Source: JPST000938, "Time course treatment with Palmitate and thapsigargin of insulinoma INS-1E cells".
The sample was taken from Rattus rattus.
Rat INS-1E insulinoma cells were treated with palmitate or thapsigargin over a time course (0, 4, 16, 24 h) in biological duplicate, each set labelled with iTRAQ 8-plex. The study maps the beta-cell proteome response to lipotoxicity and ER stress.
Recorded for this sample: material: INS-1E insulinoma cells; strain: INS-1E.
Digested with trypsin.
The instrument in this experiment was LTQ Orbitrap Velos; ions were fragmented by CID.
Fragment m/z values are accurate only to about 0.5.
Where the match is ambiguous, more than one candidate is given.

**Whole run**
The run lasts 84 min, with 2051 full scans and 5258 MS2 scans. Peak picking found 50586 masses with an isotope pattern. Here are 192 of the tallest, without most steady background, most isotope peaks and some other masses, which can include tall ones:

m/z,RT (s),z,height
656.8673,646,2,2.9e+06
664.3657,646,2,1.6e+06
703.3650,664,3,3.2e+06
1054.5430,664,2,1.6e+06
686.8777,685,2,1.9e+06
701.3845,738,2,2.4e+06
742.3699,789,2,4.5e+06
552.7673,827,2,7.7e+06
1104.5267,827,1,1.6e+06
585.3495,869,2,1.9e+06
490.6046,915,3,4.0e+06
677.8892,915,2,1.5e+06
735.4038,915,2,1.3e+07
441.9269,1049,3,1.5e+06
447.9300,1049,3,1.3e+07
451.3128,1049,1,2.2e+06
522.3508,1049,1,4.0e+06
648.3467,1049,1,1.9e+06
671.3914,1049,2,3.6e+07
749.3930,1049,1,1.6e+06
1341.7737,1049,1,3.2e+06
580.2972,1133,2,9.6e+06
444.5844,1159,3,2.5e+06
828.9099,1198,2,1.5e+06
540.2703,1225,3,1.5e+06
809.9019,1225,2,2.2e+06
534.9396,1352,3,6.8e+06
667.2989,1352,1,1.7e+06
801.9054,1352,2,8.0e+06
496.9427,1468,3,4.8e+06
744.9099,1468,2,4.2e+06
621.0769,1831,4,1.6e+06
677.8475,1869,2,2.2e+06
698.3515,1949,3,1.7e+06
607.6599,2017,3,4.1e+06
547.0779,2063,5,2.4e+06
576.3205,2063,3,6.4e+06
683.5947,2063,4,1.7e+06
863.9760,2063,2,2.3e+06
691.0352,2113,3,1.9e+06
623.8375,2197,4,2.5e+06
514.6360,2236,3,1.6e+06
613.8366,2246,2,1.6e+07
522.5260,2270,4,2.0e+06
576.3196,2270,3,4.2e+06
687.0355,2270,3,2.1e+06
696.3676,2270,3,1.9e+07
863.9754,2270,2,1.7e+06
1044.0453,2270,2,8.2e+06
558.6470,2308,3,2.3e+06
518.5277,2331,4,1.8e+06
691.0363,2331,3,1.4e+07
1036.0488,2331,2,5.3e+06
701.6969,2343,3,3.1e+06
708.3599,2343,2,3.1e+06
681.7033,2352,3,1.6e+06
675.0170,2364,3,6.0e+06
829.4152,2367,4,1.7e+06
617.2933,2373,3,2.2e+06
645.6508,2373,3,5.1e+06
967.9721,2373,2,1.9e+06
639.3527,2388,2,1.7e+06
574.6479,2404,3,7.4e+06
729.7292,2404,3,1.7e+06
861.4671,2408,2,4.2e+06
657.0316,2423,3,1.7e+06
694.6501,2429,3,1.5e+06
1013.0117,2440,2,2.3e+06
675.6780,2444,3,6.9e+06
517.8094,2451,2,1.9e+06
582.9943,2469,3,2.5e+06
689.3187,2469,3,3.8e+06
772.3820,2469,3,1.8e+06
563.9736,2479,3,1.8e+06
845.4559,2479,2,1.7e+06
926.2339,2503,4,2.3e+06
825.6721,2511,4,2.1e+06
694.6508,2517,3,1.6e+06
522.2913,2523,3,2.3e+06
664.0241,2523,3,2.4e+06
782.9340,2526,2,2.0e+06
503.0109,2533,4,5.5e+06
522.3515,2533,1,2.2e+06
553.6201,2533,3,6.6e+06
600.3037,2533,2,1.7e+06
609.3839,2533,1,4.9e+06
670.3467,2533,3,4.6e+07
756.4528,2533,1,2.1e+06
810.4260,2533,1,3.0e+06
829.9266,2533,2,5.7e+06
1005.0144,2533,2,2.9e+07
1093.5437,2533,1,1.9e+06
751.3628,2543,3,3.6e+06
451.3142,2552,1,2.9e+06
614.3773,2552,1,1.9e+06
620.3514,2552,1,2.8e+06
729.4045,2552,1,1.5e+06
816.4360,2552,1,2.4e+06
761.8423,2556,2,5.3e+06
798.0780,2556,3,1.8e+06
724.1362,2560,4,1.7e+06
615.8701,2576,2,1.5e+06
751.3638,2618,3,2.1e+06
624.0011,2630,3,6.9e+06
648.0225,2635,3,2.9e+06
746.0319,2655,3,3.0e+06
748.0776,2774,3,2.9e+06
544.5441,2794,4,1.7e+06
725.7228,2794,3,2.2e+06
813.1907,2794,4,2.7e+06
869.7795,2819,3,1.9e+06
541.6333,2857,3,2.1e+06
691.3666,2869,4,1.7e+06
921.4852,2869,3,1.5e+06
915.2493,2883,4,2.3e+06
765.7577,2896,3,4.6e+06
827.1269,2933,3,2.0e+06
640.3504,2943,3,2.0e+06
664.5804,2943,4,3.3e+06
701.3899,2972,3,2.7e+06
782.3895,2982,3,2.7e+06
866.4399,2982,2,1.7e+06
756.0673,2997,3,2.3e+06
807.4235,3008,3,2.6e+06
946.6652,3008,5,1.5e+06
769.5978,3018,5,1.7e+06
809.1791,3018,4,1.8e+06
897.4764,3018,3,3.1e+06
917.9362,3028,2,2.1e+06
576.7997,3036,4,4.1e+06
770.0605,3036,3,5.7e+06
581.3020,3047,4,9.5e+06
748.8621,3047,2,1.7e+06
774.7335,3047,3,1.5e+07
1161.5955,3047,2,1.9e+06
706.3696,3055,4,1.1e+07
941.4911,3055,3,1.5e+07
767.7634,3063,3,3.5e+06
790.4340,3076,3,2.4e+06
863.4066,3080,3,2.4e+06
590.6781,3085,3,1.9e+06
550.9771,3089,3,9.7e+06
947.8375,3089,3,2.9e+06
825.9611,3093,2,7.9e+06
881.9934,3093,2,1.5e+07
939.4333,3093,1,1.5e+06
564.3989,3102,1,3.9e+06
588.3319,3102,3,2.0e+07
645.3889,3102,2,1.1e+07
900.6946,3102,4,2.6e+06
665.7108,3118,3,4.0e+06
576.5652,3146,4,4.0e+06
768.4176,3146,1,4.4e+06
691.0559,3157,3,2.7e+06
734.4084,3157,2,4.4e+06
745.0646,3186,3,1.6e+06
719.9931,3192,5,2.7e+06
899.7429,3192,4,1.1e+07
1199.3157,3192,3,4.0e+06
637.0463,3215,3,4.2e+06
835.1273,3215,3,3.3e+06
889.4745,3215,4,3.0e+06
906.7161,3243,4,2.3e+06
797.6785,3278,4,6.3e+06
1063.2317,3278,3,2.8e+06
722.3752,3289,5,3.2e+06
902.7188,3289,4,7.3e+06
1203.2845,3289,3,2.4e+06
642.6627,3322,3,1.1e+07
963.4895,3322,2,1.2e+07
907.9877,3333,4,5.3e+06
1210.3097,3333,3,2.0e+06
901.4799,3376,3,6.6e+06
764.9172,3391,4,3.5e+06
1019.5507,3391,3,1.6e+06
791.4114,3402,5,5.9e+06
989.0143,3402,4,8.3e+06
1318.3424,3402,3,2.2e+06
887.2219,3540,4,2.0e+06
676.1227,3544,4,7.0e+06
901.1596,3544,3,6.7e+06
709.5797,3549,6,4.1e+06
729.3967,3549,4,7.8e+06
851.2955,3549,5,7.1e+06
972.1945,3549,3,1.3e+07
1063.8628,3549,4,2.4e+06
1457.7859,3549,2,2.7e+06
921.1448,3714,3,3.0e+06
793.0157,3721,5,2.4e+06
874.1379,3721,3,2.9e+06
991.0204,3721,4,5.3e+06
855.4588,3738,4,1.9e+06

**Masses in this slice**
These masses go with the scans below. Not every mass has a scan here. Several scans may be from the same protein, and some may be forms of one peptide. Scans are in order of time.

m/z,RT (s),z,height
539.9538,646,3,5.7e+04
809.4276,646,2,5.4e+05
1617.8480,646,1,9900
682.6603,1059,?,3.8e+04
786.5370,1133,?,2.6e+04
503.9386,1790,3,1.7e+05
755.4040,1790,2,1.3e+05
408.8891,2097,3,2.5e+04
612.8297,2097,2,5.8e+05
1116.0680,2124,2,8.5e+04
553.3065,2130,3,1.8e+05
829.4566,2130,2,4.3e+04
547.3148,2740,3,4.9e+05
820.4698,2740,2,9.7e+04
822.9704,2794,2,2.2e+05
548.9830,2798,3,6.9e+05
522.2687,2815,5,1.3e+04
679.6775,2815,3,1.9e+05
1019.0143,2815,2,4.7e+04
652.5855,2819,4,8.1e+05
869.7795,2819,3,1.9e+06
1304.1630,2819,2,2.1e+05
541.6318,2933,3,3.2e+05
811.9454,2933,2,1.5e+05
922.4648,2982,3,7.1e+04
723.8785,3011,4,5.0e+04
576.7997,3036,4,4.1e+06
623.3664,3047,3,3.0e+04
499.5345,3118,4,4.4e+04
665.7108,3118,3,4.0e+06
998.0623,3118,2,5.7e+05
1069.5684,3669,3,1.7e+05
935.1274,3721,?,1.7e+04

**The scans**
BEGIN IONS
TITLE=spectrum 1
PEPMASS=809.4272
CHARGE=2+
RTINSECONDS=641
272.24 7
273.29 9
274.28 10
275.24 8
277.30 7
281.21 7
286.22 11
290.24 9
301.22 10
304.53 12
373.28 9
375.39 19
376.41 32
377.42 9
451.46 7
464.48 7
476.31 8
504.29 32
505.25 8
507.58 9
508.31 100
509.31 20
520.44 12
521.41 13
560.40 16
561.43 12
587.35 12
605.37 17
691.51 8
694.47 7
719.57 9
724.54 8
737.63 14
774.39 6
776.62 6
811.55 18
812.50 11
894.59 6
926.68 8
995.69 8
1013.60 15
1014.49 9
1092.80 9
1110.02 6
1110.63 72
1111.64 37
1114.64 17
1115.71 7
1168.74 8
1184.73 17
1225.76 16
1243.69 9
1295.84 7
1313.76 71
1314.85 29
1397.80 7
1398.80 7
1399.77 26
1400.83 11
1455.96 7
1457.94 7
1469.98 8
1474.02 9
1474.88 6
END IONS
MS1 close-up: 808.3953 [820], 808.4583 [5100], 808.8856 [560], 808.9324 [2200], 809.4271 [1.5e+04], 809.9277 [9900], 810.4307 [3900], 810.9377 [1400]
Fragment matches: 376.41 is b(1) | 377.42 is b(1) 13C | 451.46 is y(1) | 476.31 is a(2) | 504.29 is b(2) | 505.25 is b(2) 13C | 507.58 is y(7)(2+) | 508.31 is y(2) | 509.31 is y(2) 13C | 587.35 is b(3)-H2O | 605.37 is b(3) | 724.54 is y(4) | 811.55 is y(5) | 812.50 is y(5) 13C | 894.59 is b(6) | 926.68 is y(6) | 1013.60 is y(7) | 1014.49 is y(7) 13C | 1110.63 is b(8) | 1111.64 is b(8) 13C | 1114.64 is y(8) | 1115.71 is y(8) 13C | 1225.76 is y(9)-NH3
Ranking:
1. (itraq8)-AQTSDSTDGK(itraq8) [confident, 99%]

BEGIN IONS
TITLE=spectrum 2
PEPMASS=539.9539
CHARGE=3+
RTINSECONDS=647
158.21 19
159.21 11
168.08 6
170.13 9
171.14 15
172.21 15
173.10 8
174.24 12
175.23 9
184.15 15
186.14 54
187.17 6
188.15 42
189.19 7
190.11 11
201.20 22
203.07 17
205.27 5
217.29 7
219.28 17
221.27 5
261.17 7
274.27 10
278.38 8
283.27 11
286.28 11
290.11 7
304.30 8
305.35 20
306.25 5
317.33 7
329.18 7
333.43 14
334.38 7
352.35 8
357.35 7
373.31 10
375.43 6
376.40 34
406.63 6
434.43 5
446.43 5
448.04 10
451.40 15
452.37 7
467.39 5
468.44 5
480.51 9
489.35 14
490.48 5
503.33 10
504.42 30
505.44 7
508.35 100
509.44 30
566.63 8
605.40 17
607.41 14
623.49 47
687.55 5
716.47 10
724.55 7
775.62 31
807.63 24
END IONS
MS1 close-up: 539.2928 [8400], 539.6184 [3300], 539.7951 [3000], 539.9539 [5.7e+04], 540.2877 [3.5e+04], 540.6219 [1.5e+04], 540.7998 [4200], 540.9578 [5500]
The same neutral mass as scan 1, in a different charge state and at about the same time. Shared peaks include that scan's b(1), b(2), b(3), y(1), y(2) and y(4).
Fragment matches: 376.40 is b(1) | 434.43 is y(1)-NH3 | 448.04 is b(6)(2+) | 451.40 is y(1) | 489.35 is b(7)-H2O(2+) | 504.42 is b(2) | 505.44 is b(2) 13C | 508.35 is y(2) | 509.44 is y(2) 13C | 605.40 is b(3) | 623.49 is y(3) | 724.55 is y(4) | 807.63 is b(5)
Ranking:
1. (itraq8)-AQTSDSTDGK(itraq8) [confident, 99%]

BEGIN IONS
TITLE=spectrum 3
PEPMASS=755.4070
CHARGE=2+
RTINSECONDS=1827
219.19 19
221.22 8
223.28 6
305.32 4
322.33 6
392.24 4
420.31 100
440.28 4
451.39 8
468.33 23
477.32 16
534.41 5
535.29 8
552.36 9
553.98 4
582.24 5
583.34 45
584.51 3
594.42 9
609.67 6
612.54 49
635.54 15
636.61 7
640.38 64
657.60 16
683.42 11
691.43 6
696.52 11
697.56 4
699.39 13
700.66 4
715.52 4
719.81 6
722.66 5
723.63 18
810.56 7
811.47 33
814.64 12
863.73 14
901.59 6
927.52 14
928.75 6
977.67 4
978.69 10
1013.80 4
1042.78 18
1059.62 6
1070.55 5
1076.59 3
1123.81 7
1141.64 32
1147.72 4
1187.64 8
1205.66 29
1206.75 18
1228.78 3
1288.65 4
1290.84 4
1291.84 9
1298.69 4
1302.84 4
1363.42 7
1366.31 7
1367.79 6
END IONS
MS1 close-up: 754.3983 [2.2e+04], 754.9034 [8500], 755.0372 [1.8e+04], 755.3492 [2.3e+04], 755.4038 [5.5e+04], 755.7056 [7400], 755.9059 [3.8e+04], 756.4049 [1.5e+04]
Fragment matches: 440.28 is a(1) | 451.39 is y(1) | 468.33 is b(1) | 534.41 is y(2)-H2O | 535.29 is y(2)-NH3 | 552.36 is y(2) | 583.34 is b(2) | 584.51 is b(2) 13C | 696.52 is b(3) | 697.56 is b(3) 13C | 699.39 is y(3) | 811.47 is b(4) | 814.64 is y(4) | 927.52 is y(5) | 1042.78 is y(6) | 1059.62 is b(6)
Ranking:
1. (itraq8)-YDIDM(ox)TK(itraq8) [confident, 99%]

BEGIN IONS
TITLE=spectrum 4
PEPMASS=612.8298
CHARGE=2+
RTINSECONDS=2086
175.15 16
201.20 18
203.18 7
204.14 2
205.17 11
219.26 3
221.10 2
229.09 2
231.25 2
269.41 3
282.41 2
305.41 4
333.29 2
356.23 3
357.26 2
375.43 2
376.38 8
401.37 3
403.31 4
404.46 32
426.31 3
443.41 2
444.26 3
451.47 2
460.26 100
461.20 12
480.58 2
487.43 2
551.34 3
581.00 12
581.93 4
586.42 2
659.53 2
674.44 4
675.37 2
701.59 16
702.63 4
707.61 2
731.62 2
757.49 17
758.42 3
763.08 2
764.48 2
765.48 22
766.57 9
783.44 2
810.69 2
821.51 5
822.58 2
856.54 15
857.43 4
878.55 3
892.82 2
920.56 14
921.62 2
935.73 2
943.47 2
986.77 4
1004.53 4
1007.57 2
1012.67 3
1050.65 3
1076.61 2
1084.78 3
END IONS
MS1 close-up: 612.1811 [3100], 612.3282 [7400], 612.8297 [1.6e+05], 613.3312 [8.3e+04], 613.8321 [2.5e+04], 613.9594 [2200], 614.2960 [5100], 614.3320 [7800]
Fragment matches: 175.15 is y(1) | 376.38 is a(1) | 404.46 is b(1) | 460.26 is y(4) | 461.20 is y(4) 13C | 551.34 is b(2) | 674.44 is y(6) | 765.48 is b(4) | 766.57 is b(4) 13C | 821.51 is y(7) | 822.58 is y(7) 13C | 878.55 is b(5) | 1050.65 is b(7)
Ranking:
1. (itraq8)-VM(ox)VDLGDR [confident, 98%]

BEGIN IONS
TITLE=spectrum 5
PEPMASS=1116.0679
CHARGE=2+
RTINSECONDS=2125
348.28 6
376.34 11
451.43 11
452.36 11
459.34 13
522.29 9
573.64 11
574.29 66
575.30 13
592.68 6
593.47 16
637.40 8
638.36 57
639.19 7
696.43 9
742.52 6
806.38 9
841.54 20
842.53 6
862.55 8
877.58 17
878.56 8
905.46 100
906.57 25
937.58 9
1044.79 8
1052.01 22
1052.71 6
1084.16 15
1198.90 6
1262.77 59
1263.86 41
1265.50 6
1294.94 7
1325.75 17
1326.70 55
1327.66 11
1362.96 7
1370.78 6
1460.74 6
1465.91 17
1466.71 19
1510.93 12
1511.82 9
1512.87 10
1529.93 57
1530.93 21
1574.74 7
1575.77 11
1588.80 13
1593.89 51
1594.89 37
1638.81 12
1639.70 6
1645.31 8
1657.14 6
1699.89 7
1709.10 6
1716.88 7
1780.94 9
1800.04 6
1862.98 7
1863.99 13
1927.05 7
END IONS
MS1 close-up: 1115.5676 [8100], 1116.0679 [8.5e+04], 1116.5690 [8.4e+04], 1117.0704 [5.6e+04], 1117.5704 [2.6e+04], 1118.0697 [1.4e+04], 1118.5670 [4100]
Fragment matches: 348.28 is a(1) | 376.34 is b(1) | 451.43 is y(1) | 522.29 is y(2) | 593.47 is y(3) | 638.36 is b(3) | 639.19 is b(3) 13C | 806.38 is b(5) | 877.58 is a(6) | 905.46 is b(6) | 906.57 is b(6) 13C | 1326.70 is y(9) | 1327.66 is y(9) 13C | 1575.77 is y(12)-H2O | 1593.89 is y(12) | 1594.89 is y(12) 13C | 1638.81 is b(12) | 1639.70 is b(12) 13C | 1780.94 is b(14)
Ranking:
1. (itraq8)-AM(ox)DPAVPNM(diox)MIDAAK(itraq8) [possible, 45%]
2. (itraq8)-AM(ox)DPAVPNMM(diox)IDAAK(itraq8) [possible, 40%]
The fragments leave the site open.

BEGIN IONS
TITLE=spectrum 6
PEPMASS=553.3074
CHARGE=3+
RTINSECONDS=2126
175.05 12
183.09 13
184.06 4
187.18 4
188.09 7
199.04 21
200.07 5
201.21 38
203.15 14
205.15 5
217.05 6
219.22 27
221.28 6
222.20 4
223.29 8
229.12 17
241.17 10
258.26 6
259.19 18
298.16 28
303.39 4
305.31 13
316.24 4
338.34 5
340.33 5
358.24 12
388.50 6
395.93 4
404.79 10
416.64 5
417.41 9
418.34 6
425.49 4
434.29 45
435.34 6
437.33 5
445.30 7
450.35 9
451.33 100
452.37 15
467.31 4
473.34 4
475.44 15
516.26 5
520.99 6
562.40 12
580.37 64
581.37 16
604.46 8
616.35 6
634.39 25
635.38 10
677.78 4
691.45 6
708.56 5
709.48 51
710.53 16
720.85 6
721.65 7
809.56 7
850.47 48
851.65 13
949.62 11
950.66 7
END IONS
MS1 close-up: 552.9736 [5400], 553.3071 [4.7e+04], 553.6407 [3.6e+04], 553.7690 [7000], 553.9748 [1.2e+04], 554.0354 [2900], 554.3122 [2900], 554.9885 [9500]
Fragment matches: 404.79 is y(4)(2+) | 434.29 is b(1) | 435.34 is b(1) 13C | 451.33 is y(1) | 452.37 is y(1) 13C | 475.44 is b(6)(2+) | 562.40 is y(2)-H2O | 580.37 is y(2) | 581.37 is y(2) 13C | 616.35 is b(3)-H2O | 634.39 is b(3) | 635.38 is b(3) 13C | 691.45 is y(3)-H2O | 709.48 is y(3) | 710.53 is y(3) 13C | 850.47 is b(5) | 851.65 is b(5) 13C | 949.62 is b(6) | 950.66 is b(6) 13C
Ranking:
1. (itraq8)-ESLSEVEEK(itraq8) [confident, 99%]

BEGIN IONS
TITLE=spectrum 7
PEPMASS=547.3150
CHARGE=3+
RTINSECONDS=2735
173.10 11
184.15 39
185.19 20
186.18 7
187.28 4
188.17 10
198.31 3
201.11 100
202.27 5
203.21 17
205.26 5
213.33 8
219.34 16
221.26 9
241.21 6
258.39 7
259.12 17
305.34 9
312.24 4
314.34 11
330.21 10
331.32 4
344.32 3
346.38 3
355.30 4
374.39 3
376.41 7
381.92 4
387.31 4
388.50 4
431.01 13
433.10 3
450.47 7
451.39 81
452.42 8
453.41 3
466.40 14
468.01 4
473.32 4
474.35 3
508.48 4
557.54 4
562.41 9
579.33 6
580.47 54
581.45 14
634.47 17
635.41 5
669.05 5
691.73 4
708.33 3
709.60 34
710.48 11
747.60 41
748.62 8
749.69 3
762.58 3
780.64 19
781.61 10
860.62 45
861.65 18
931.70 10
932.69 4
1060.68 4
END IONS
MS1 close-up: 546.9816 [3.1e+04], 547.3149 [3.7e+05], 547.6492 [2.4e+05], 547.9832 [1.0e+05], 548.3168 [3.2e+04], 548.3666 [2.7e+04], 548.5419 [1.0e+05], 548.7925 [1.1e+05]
Fragment matches: 355.30 is y(3)(2+) | 374.39 is b(4)(2+) | 376.41 is b(1) | 431.01 is b(5)(2+) | 451.39 is y(1) | 452.42 is y(1) 13C | 466.40 is b(6)(2+) | 562.41 is y(2)-H2O | 580.47 is y(2) | 581.45 is y(2) 13C | 634.47 is b(3) | 635.41 is b(3) 13C | 709.60 is y(3) | 710.48 is y(3) 13C | 747.60 is b(4) | 748.62 is b(4) 13C | 762.58 is y(4)-H2O | 780.64 is y(4) | 781.61 is y(4) 13C | 860.62 is b(5) | 861.65 is b(5) 13C | 931.70 is b(6) | 932.69 is b(6) 13C | 1060.68 is b(7)
Ranking:
1. (itraq8)-AEELLAEEK(itraq8) [confident, 99%]

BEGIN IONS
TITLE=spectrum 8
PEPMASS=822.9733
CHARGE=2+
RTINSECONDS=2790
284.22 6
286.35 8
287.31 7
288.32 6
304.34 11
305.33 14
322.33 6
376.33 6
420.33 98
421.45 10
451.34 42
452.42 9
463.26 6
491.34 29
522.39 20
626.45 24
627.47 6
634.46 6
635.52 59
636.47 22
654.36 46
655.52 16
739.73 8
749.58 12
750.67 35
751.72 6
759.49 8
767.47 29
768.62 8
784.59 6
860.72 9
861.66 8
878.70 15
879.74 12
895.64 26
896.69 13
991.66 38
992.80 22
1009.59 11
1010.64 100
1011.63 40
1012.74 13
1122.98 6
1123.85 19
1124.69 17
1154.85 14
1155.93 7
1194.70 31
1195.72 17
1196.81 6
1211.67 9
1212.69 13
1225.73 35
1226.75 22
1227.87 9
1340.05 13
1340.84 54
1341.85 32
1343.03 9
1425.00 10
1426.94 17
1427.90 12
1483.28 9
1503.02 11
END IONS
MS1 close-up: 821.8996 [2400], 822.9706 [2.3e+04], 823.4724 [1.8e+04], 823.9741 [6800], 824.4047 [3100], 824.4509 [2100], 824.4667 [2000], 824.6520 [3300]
Fragment matches: 420.33 is b(1) | 421.45 is b(1) 13C | 451.34 is y(1) | 452.42 is y(1) 13C | 463.26 is a(2) | 491.34 is b(2) | 522.39 is y(2) | 626.45 is a(3) | 635.52 is y(3) | 654.36 is b(3) | 655.52 is b(3) 13C | 749.58 is b(4)-H2O | 750.67 is y(4) | 751.72 is y(4) 13C | 767.47 is b(4) | 768.62 is b(4) 13C | 878.70 is y(5) | 895.64 is b(5) | 896.69 is b(5) 13C | 991.66 is y(6) | 992.80 is y(6) 13C | 1010.64 is b(6) | 1011.63 is b(6) 13C | 1154.85 is y(7) | 1155.93 is y(7) 13C | 1194.70 is b(8) | 1195.72 is b(8) 13C | 1225.73 is y(8) | 1226.75 is y(8) 13C
Ranking:
1. (itraq8)-DAYLQDLAK(itraq8) [confident, 99%]

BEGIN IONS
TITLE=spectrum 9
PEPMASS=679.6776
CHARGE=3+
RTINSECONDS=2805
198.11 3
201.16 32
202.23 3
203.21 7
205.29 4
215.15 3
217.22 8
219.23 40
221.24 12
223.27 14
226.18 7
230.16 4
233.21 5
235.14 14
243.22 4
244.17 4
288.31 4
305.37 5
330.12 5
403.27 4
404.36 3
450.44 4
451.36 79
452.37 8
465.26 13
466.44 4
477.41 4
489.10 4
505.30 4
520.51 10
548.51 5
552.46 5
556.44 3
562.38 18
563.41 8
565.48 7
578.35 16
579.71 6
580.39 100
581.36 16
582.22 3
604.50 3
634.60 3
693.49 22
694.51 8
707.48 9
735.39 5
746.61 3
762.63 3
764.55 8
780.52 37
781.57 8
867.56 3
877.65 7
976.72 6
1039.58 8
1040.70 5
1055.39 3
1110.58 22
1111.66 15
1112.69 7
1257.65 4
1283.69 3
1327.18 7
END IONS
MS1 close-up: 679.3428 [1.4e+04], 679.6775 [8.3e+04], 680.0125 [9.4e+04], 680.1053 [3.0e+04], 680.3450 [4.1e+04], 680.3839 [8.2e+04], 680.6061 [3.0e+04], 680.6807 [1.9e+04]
Fragment matches: 226.18 is y(1)(2+) | 451.36 is y(1) | 452.37 is y(1) 13C | 465.26 is b(1) | 466.44 is b(1) 13C | 520.51 is b(6)(2+) | 562.38 is y(2)-H2O | 578.35 is b(2) | 580.39 is y(2) | 581.36 is y(2) 13C | 693.49 is y(3) | 694.51 is y(3) 13C | 707.48 is b(3) | 780.52 is y(4) | 781.57 is y(4) 13C | 867.56 is b(4) | 1039.58 is b(6) | 1040.70 is b(6) 13C | 1110.58 is b(7) | 1111.66 is b(7) 13C | 1257.65 is b(8)
Ranking:
1. (itraq8)-C(cam)LEC(cam)GDAFSLEK(itraq8) [confident, 98%]

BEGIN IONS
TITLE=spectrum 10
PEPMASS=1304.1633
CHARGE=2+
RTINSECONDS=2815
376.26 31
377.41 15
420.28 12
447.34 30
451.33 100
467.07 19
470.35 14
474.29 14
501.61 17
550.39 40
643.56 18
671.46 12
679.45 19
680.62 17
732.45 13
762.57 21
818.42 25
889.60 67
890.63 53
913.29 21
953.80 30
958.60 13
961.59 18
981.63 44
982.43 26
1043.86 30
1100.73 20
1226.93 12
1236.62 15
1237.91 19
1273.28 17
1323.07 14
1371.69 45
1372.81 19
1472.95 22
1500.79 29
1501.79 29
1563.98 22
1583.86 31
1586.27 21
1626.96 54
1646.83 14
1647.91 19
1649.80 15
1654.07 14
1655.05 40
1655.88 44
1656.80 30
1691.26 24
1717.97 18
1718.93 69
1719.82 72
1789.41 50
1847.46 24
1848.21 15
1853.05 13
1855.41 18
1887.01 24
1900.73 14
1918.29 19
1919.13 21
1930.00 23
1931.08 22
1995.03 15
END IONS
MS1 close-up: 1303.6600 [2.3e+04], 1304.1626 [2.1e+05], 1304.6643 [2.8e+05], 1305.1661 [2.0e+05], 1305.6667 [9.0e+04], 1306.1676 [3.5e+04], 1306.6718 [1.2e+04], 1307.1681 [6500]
Fragment matches: 376.26 is b(1) | 447.34 is b(2) | 451.33 is y(1) | 550.39 is y(2) | 679.45 is y(3) | 818.42 is b(6) | 889.60 is y(5) | 981.63 is b(7) | 982.43 is b(7) 13C | 1236.62 is y(8) | 1371.69 is b(10) | 1372.81 is b(10) 13C | 1500.79 is b(11) | 1501.79 is b(11) 13C | 1626.96 is y(11) | 1718.93 is b(13) | 1719.82 is b(13) 13C
Ranking:
1. (itraq8)-AANEAGYFNEEM(ox)APIEVK(itraq8) [confident, 99%]

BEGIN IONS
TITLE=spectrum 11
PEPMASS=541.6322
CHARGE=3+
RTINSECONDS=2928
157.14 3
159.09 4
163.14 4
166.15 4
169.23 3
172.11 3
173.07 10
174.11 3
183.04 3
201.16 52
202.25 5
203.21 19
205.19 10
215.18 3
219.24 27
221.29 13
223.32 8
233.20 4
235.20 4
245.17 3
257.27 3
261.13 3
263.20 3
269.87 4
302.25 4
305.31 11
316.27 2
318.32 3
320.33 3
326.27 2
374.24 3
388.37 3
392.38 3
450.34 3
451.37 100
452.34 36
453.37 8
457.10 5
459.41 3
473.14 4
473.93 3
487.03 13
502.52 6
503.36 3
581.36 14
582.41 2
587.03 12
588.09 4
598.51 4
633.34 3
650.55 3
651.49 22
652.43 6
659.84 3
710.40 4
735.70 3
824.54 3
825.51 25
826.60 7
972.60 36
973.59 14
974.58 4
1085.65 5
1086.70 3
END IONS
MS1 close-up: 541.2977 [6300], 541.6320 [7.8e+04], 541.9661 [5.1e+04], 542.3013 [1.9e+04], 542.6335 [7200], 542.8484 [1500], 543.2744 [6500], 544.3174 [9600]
Fragment matches: 326.27 is y(3)(2+) | 451.37 is y(1) | 487.03 is b(5)(2+) | 581.36 is b(2) | 582.41 is b(2) 13C | 587.03 is b(7)(2+) | 651.49 is y(3) | 652.43 is y(3) 13C | 710.40 is b(3) | 825.51 is b(4) | 826.60 is b(4) 13C | 972.60 is b(5) | 973.59 is b(5) 13C | 1085.65 is b(6) | 1086.70 is b(6) 13C
Ranking:
1. (itraq8)-FEEDFISK(itraq8) [confident, 99%]

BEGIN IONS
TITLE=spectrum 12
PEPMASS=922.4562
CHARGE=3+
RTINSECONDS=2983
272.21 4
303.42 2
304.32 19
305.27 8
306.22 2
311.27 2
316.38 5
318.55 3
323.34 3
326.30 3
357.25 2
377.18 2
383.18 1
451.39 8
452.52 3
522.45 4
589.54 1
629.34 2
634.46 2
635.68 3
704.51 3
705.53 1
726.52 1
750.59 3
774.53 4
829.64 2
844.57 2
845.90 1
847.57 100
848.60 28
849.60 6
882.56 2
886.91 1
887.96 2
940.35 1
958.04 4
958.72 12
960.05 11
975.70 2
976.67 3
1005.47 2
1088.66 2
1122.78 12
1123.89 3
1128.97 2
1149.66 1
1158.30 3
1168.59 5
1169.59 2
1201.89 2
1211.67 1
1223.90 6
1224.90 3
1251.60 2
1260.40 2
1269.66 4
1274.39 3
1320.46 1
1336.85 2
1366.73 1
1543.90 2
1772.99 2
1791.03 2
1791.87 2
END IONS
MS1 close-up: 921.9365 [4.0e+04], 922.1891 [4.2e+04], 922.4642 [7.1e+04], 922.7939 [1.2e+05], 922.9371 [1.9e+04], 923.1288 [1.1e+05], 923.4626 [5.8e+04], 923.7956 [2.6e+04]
Fragment matches: 318.55 is y(3)(2+) | 451.39 is y(1) | 452.52 is y(1) 13C | 522.45 is y(2) | 704.51 is b(3) | 705.53 is b(3) 13C | 750.59 is y(4) | 847.57 is y(5) | 848.60 is y(5) 13C | 958.72 is y(6)-NH3 | 960.05 is b(13)(2+) | 975.70 is y(6) | 1005.47 is b(6) | 1122.78 is y(7) or b(16)(2+) | 1158.30 is b(17)(2+) | 1168.59 is b(7) | 1169.59 is b(7) 13C | 1223.90 is y(8) | 1224.90 is y(8) 13C | 1269.66 is b(8) | 1336.85 is y(9)
Ranking:
1. (itraq8)-HFDGEDYTC(cam)ITFQPDLAK(itraq8) [confident, 99%]

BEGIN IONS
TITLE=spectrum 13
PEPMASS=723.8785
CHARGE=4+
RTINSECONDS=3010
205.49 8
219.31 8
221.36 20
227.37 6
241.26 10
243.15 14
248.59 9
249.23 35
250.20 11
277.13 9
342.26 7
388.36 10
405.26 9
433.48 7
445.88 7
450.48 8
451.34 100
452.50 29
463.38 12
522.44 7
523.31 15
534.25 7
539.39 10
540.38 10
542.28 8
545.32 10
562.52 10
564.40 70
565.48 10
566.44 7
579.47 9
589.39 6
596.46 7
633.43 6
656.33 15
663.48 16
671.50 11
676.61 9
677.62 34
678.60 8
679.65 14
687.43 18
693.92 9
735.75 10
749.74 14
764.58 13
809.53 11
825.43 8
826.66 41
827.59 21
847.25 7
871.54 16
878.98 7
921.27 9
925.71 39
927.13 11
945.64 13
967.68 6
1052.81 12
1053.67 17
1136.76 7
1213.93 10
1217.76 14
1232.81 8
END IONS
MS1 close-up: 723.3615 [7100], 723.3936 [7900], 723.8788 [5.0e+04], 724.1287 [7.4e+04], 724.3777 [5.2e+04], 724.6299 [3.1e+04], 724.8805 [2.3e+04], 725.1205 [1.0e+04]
Fragment matches: 433.48 is y(1)-H2O | 451.34 is y(1) | 452.50 is y(1) 13C | 463.38 is b(2) | 564.40 is y(2) or a(3) | 663.48 is b(4) | 677.62 is y(3) | 678.60 is y(3) 13C | 826.66 is b(5) | 827.59 is b(5) 13C | 847.25 is y(12)(2+) | 925.71 is b(6) | 1053.67 is b(7)
Ranking:
1. (itraq8)-TGEAYVQFEEPEM(ox)ANQALLK(itraq8) [probable, 90%]

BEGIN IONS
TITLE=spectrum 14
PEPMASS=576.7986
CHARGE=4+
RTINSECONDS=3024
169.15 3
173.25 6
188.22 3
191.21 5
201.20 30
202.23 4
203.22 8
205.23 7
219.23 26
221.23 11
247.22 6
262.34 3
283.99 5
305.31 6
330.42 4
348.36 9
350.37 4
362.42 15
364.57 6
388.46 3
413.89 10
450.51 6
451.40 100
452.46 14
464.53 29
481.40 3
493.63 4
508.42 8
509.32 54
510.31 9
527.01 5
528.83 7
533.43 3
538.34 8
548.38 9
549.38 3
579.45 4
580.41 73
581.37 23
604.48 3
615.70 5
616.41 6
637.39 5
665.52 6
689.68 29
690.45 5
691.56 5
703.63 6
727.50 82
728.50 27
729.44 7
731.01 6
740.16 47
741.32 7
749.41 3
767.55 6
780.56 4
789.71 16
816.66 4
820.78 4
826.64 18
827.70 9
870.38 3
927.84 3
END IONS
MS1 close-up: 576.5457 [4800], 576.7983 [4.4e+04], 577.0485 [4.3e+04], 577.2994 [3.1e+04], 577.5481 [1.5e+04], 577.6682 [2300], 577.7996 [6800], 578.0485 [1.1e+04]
Fragment matches: 362.42 is b(1) | 413.89 is b(5)(2+) | 451.40 is y(1) | 452.46 is y(1) 13C | 464.53 is b(6)(2+) | 481.40 is a(2) | 509.32 is b(2) | 510.31 is b(2) 13C | 548.38 is y(2)-H2O | 580.41 is b(3) | 581.37 is b(3) 13C | 665.52 is y(3) | 689.68 is y(9)(2+) | 727.50 is b(4) | 728.50 is b(4) 13C | 740.16 is y(10)(2+) | 789.71 is y(11)(2+) | 826.64 is b(5) | 827.70 is b(5) 13C
Ranking:
1. (itraq8)-GFAFVTFD(-h2o)DHDTVDK(itraq8) [unlikely, 25%]
2. (itraq8)-GFAFVTFDD(-h2o)HDTVDK(itraq8) [unlikely, 25%]
3. (itraq8)-GFAFVTFDDHD(-h2o)TVDK(itraq8) [unlikely, 25%]
4. (itraq8)-GFAFVTFDDHDT(-h2o)VDK(itraq8) [unlikely, 15%]
The fragments leave the site open.

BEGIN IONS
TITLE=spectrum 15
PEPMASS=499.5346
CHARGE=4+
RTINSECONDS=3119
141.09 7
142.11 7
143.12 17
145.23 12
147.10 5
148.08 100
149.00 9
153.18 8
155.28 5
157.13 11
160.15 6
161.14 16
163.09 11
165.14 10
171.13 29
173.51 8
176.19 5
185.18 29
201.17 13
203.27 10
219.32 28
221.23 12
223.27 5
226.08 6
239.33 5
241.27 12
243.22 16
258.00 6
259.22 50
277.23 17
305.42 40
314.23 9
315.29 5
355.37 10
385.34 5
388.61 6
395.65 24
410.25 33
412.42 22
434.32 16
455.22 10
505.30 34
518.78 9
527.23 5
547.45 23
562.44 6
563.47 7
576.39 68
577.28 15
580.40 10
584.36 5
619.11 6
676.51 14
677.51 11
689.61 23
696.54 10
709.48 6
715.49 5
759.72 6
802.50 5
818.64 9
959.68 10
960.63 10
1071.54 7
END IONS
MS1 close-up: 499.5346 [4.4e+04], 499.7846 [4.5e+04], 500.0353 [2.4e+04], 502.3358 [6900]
Fragment matches: 148.08 is y(1) | 277.23 is y(2) | 355.37 is y(3)(2+) | 412.42 is y(4)(2+) | 434.32 is b(1) | 505.30 is b(2) | 518.78 is y(6)(2+) | 576.39 is b(3) | 577.28 is b(3) 13C | 580.40 is y(8)-H2O(2+) | 689.61 is b(4) | 709.48 is y(3) | 818.64 is b(5)
Ranking:
1. (itraq8)-EAALEAAVLNK(itraq8)EE [confident, 99%]

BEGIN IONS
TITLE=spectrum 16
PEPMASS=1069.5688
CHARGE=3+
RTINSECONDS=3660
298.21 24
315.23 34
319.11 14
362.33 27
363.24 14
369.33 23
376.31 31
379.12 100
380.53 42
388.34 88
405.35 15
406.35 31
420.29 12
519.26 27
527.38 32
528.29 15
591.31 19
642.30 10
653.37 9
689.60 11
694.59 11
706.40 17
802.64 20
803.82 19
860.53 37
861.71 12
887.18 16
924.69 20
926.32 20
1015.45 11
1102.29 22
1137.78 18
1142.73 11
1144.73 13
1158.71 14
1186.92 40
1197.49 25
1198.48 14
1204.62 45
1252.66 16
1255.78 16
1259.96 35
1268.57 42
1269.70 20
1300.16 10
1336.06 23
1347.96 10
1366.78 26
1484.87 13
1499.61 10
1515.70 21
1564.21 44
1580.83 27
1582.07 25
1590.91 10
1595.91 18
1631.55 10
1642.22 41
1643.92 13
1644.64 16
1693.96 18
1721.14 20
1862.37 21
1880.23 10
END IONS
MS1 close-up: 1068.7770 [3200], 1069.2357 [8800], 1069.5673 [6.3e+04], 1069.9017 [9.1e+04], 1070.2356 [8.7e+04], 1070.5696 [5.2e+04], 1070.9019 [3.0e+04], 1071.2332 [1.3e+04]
Fragment matches: 406.35 is b(1) | 519.26 is b(2) | 689.60 is b(4) | 802.64 is b(5) | 924.69 is y(8) | 1197.49 is y(11) | 1198.48 is y(11) 13C | 1259.96 is y(20)(2+) | 1268.57 is y(12) | 1269.70 is y(12) 13C | 1300.16 is y(21)-H2O(2+) | 1564.21 is b(9) | 1643.92 is y(15)
Ranking:
1. (itraq8)-TLAVITK(itraq8)LDLM(ox)DAGTDAM(diox)DVLMGR [unlikely, 35%]
2. (itraq8)-TLAVITK(itraq8)LDLM(diox)DAGTDAMDVLM(ox)GR [unlikely, 5%]
The fragments leave the site open.

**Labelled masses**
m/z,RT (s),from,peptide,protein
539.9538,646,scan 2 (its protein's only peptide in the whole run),(itraq8)-AQTSDSTDGK(itraq8),Bod1l1 (rests on one peptide)
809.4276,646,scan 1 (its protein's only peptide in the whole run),(itraq8)-AQTSDSTDGK(itraq8),Bod1l1 (rests on one peptide)
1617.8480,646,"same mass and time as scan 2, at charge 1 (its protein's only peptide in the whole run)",(itraq8)-AQTSDSTDGK(itraq8),Bod1l1 (rests on one peptide)
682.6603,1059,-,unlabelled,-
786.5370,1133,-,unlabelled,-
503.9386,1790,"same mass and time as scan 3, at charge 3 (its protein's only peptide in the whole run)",(itraq8)-YDIDM(ox)TK(itraq8),Ndufs8 (rests on one peptide)
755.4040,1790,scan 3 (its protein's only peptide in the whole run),(itraq8)-YDIDM(ox)TK(itraq8),Ndufs8 (rests on one peptide)
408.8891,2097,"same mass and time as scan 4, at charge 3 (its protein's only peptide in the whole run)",(itraq8)-VM(ox)VDLGDR,Ralgapb (rests on one peptide)
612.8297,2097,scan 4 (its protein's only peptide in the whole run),(itraq8)-VM(ox)VDLGDR,Ralgapb (rests on one peptide)
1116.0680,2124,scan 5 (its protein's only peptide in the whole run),(itraq8)-AM(ox)DPAVPNM(diox)MIDAAK(itraq8) (site uncertain),Diaph1 (rests on one peptide)
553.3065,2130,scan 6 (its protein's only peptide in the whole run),(itraq8)-ESLSEVEEK(itraq8),Lrrfip2 (rests on one peptide)
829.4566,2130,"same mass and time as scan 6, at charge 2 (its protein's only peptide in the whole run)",(itraq8)-ESLSEVEEK(itraq8),Lrrfip2 (rests on one peptide)
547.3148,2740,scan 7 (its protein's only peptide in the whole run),(itraq8)-AEELLAEEK(itraq8),Dnm1l (rests on one peptide)
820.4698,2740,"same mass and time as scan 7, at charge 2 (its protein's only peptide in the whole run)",(itraq8)-AEELLAEEK(itraq8),Dnm1l (rests on one peptide)
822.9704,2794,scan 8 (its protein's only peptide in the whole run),(itraq8)-DAYLQDLAK(itraq8),Surf6 (rests on one peptide)
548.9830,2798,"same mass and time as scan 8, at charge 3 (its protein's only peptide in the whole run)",(itraq8)-DAYLQDLAK(itraq8),Surf6 (rests on one peptide)
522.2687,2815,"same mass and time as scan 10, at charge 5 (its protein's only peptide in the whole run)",(itraq8)-AANEAGYFNEEM(ox)APIEVK(itraq8),Acaa2 (rests on one peptide)
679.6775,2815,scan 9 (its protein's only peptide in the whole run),(itraq8)-C(cam)LEC(cam)GDAFSLEK(itraq8),Zfp687 (rests on one peptide)
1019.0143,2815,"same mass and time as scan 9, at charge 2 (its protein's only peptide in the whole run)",(itraq8)-C(cam)LEC(cam)GDAFSLEK(itraq8),Zfp687 (rests on one peptide)
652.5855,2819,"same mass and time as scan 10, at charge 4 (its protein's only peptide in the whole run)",(itraq8)-AANEAGYFNEEM(ox)APIEVK(itraq8),Acaa2 (rests on one peptide)
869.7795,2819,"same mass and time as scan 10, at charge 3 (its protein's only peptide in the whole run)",(itraq8)-AANEAGYFNEEM(ox)APIEVK(itraq8),Acaa2 (rests on one peptide)
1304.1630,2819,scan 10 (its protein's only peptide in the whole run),(itraq8)-AANEAGYFNEEM(ox)APIEVK(itraq8),Acaa2 (rests on one peptide)
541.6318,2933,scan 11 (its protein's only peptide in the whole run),(itraq8)-FEEDFISK(itraq8),Snx18 (rests on one peptide)
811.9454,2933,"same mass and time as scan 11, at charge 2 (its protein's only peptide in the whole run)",(itraq8)-FEEDFISK(itraq8),Snx18 (rests on one peptide)
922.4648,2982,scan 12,(itraq8)-HFDGEDYTC(cam)ITFQPDLAK(itraq8),Top2b
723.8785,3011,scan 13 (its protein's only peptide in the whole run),(itraq8)-TGEAYVQFEEPEM(ox)ANQALLK(itraq8),Grsf1 (rests on one peptide)
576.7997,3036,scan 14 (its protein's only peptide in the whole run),(itraq8)-GFAFVTFD(-h2o)DHDTVDK(itraq8) (site uncertain),Heterogeneous nuclear ribonucleoprotein A3-like (A0ABK0LMP4) (rests on one peptide)
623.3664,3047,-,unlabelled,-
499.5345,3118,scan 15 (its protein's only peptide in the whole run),(itraq8)-EAALEAAVLNK(itraq8)EE,Fam120a (rests on one peptide)
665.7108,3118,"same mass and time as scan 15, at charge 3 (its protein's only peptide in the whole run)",(itraq8)-EAALEAAVLNK(itraq8)EE,Fam120a (rests on one peptide)
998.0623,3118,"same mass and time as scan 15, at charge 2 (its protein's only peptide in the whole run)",(itraq8)-EAALEAAVLNK(itraq8)EE,Fam120a (rests on one peptide)
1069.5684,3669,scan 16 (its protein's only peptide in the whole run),(itraq8)-TLAVITK(itraq8)LDLM(ox)DAGTDAM(diox)DVLMGR (only a guess),"Dnm1l, if the peptide is right (rests on one peptide)"
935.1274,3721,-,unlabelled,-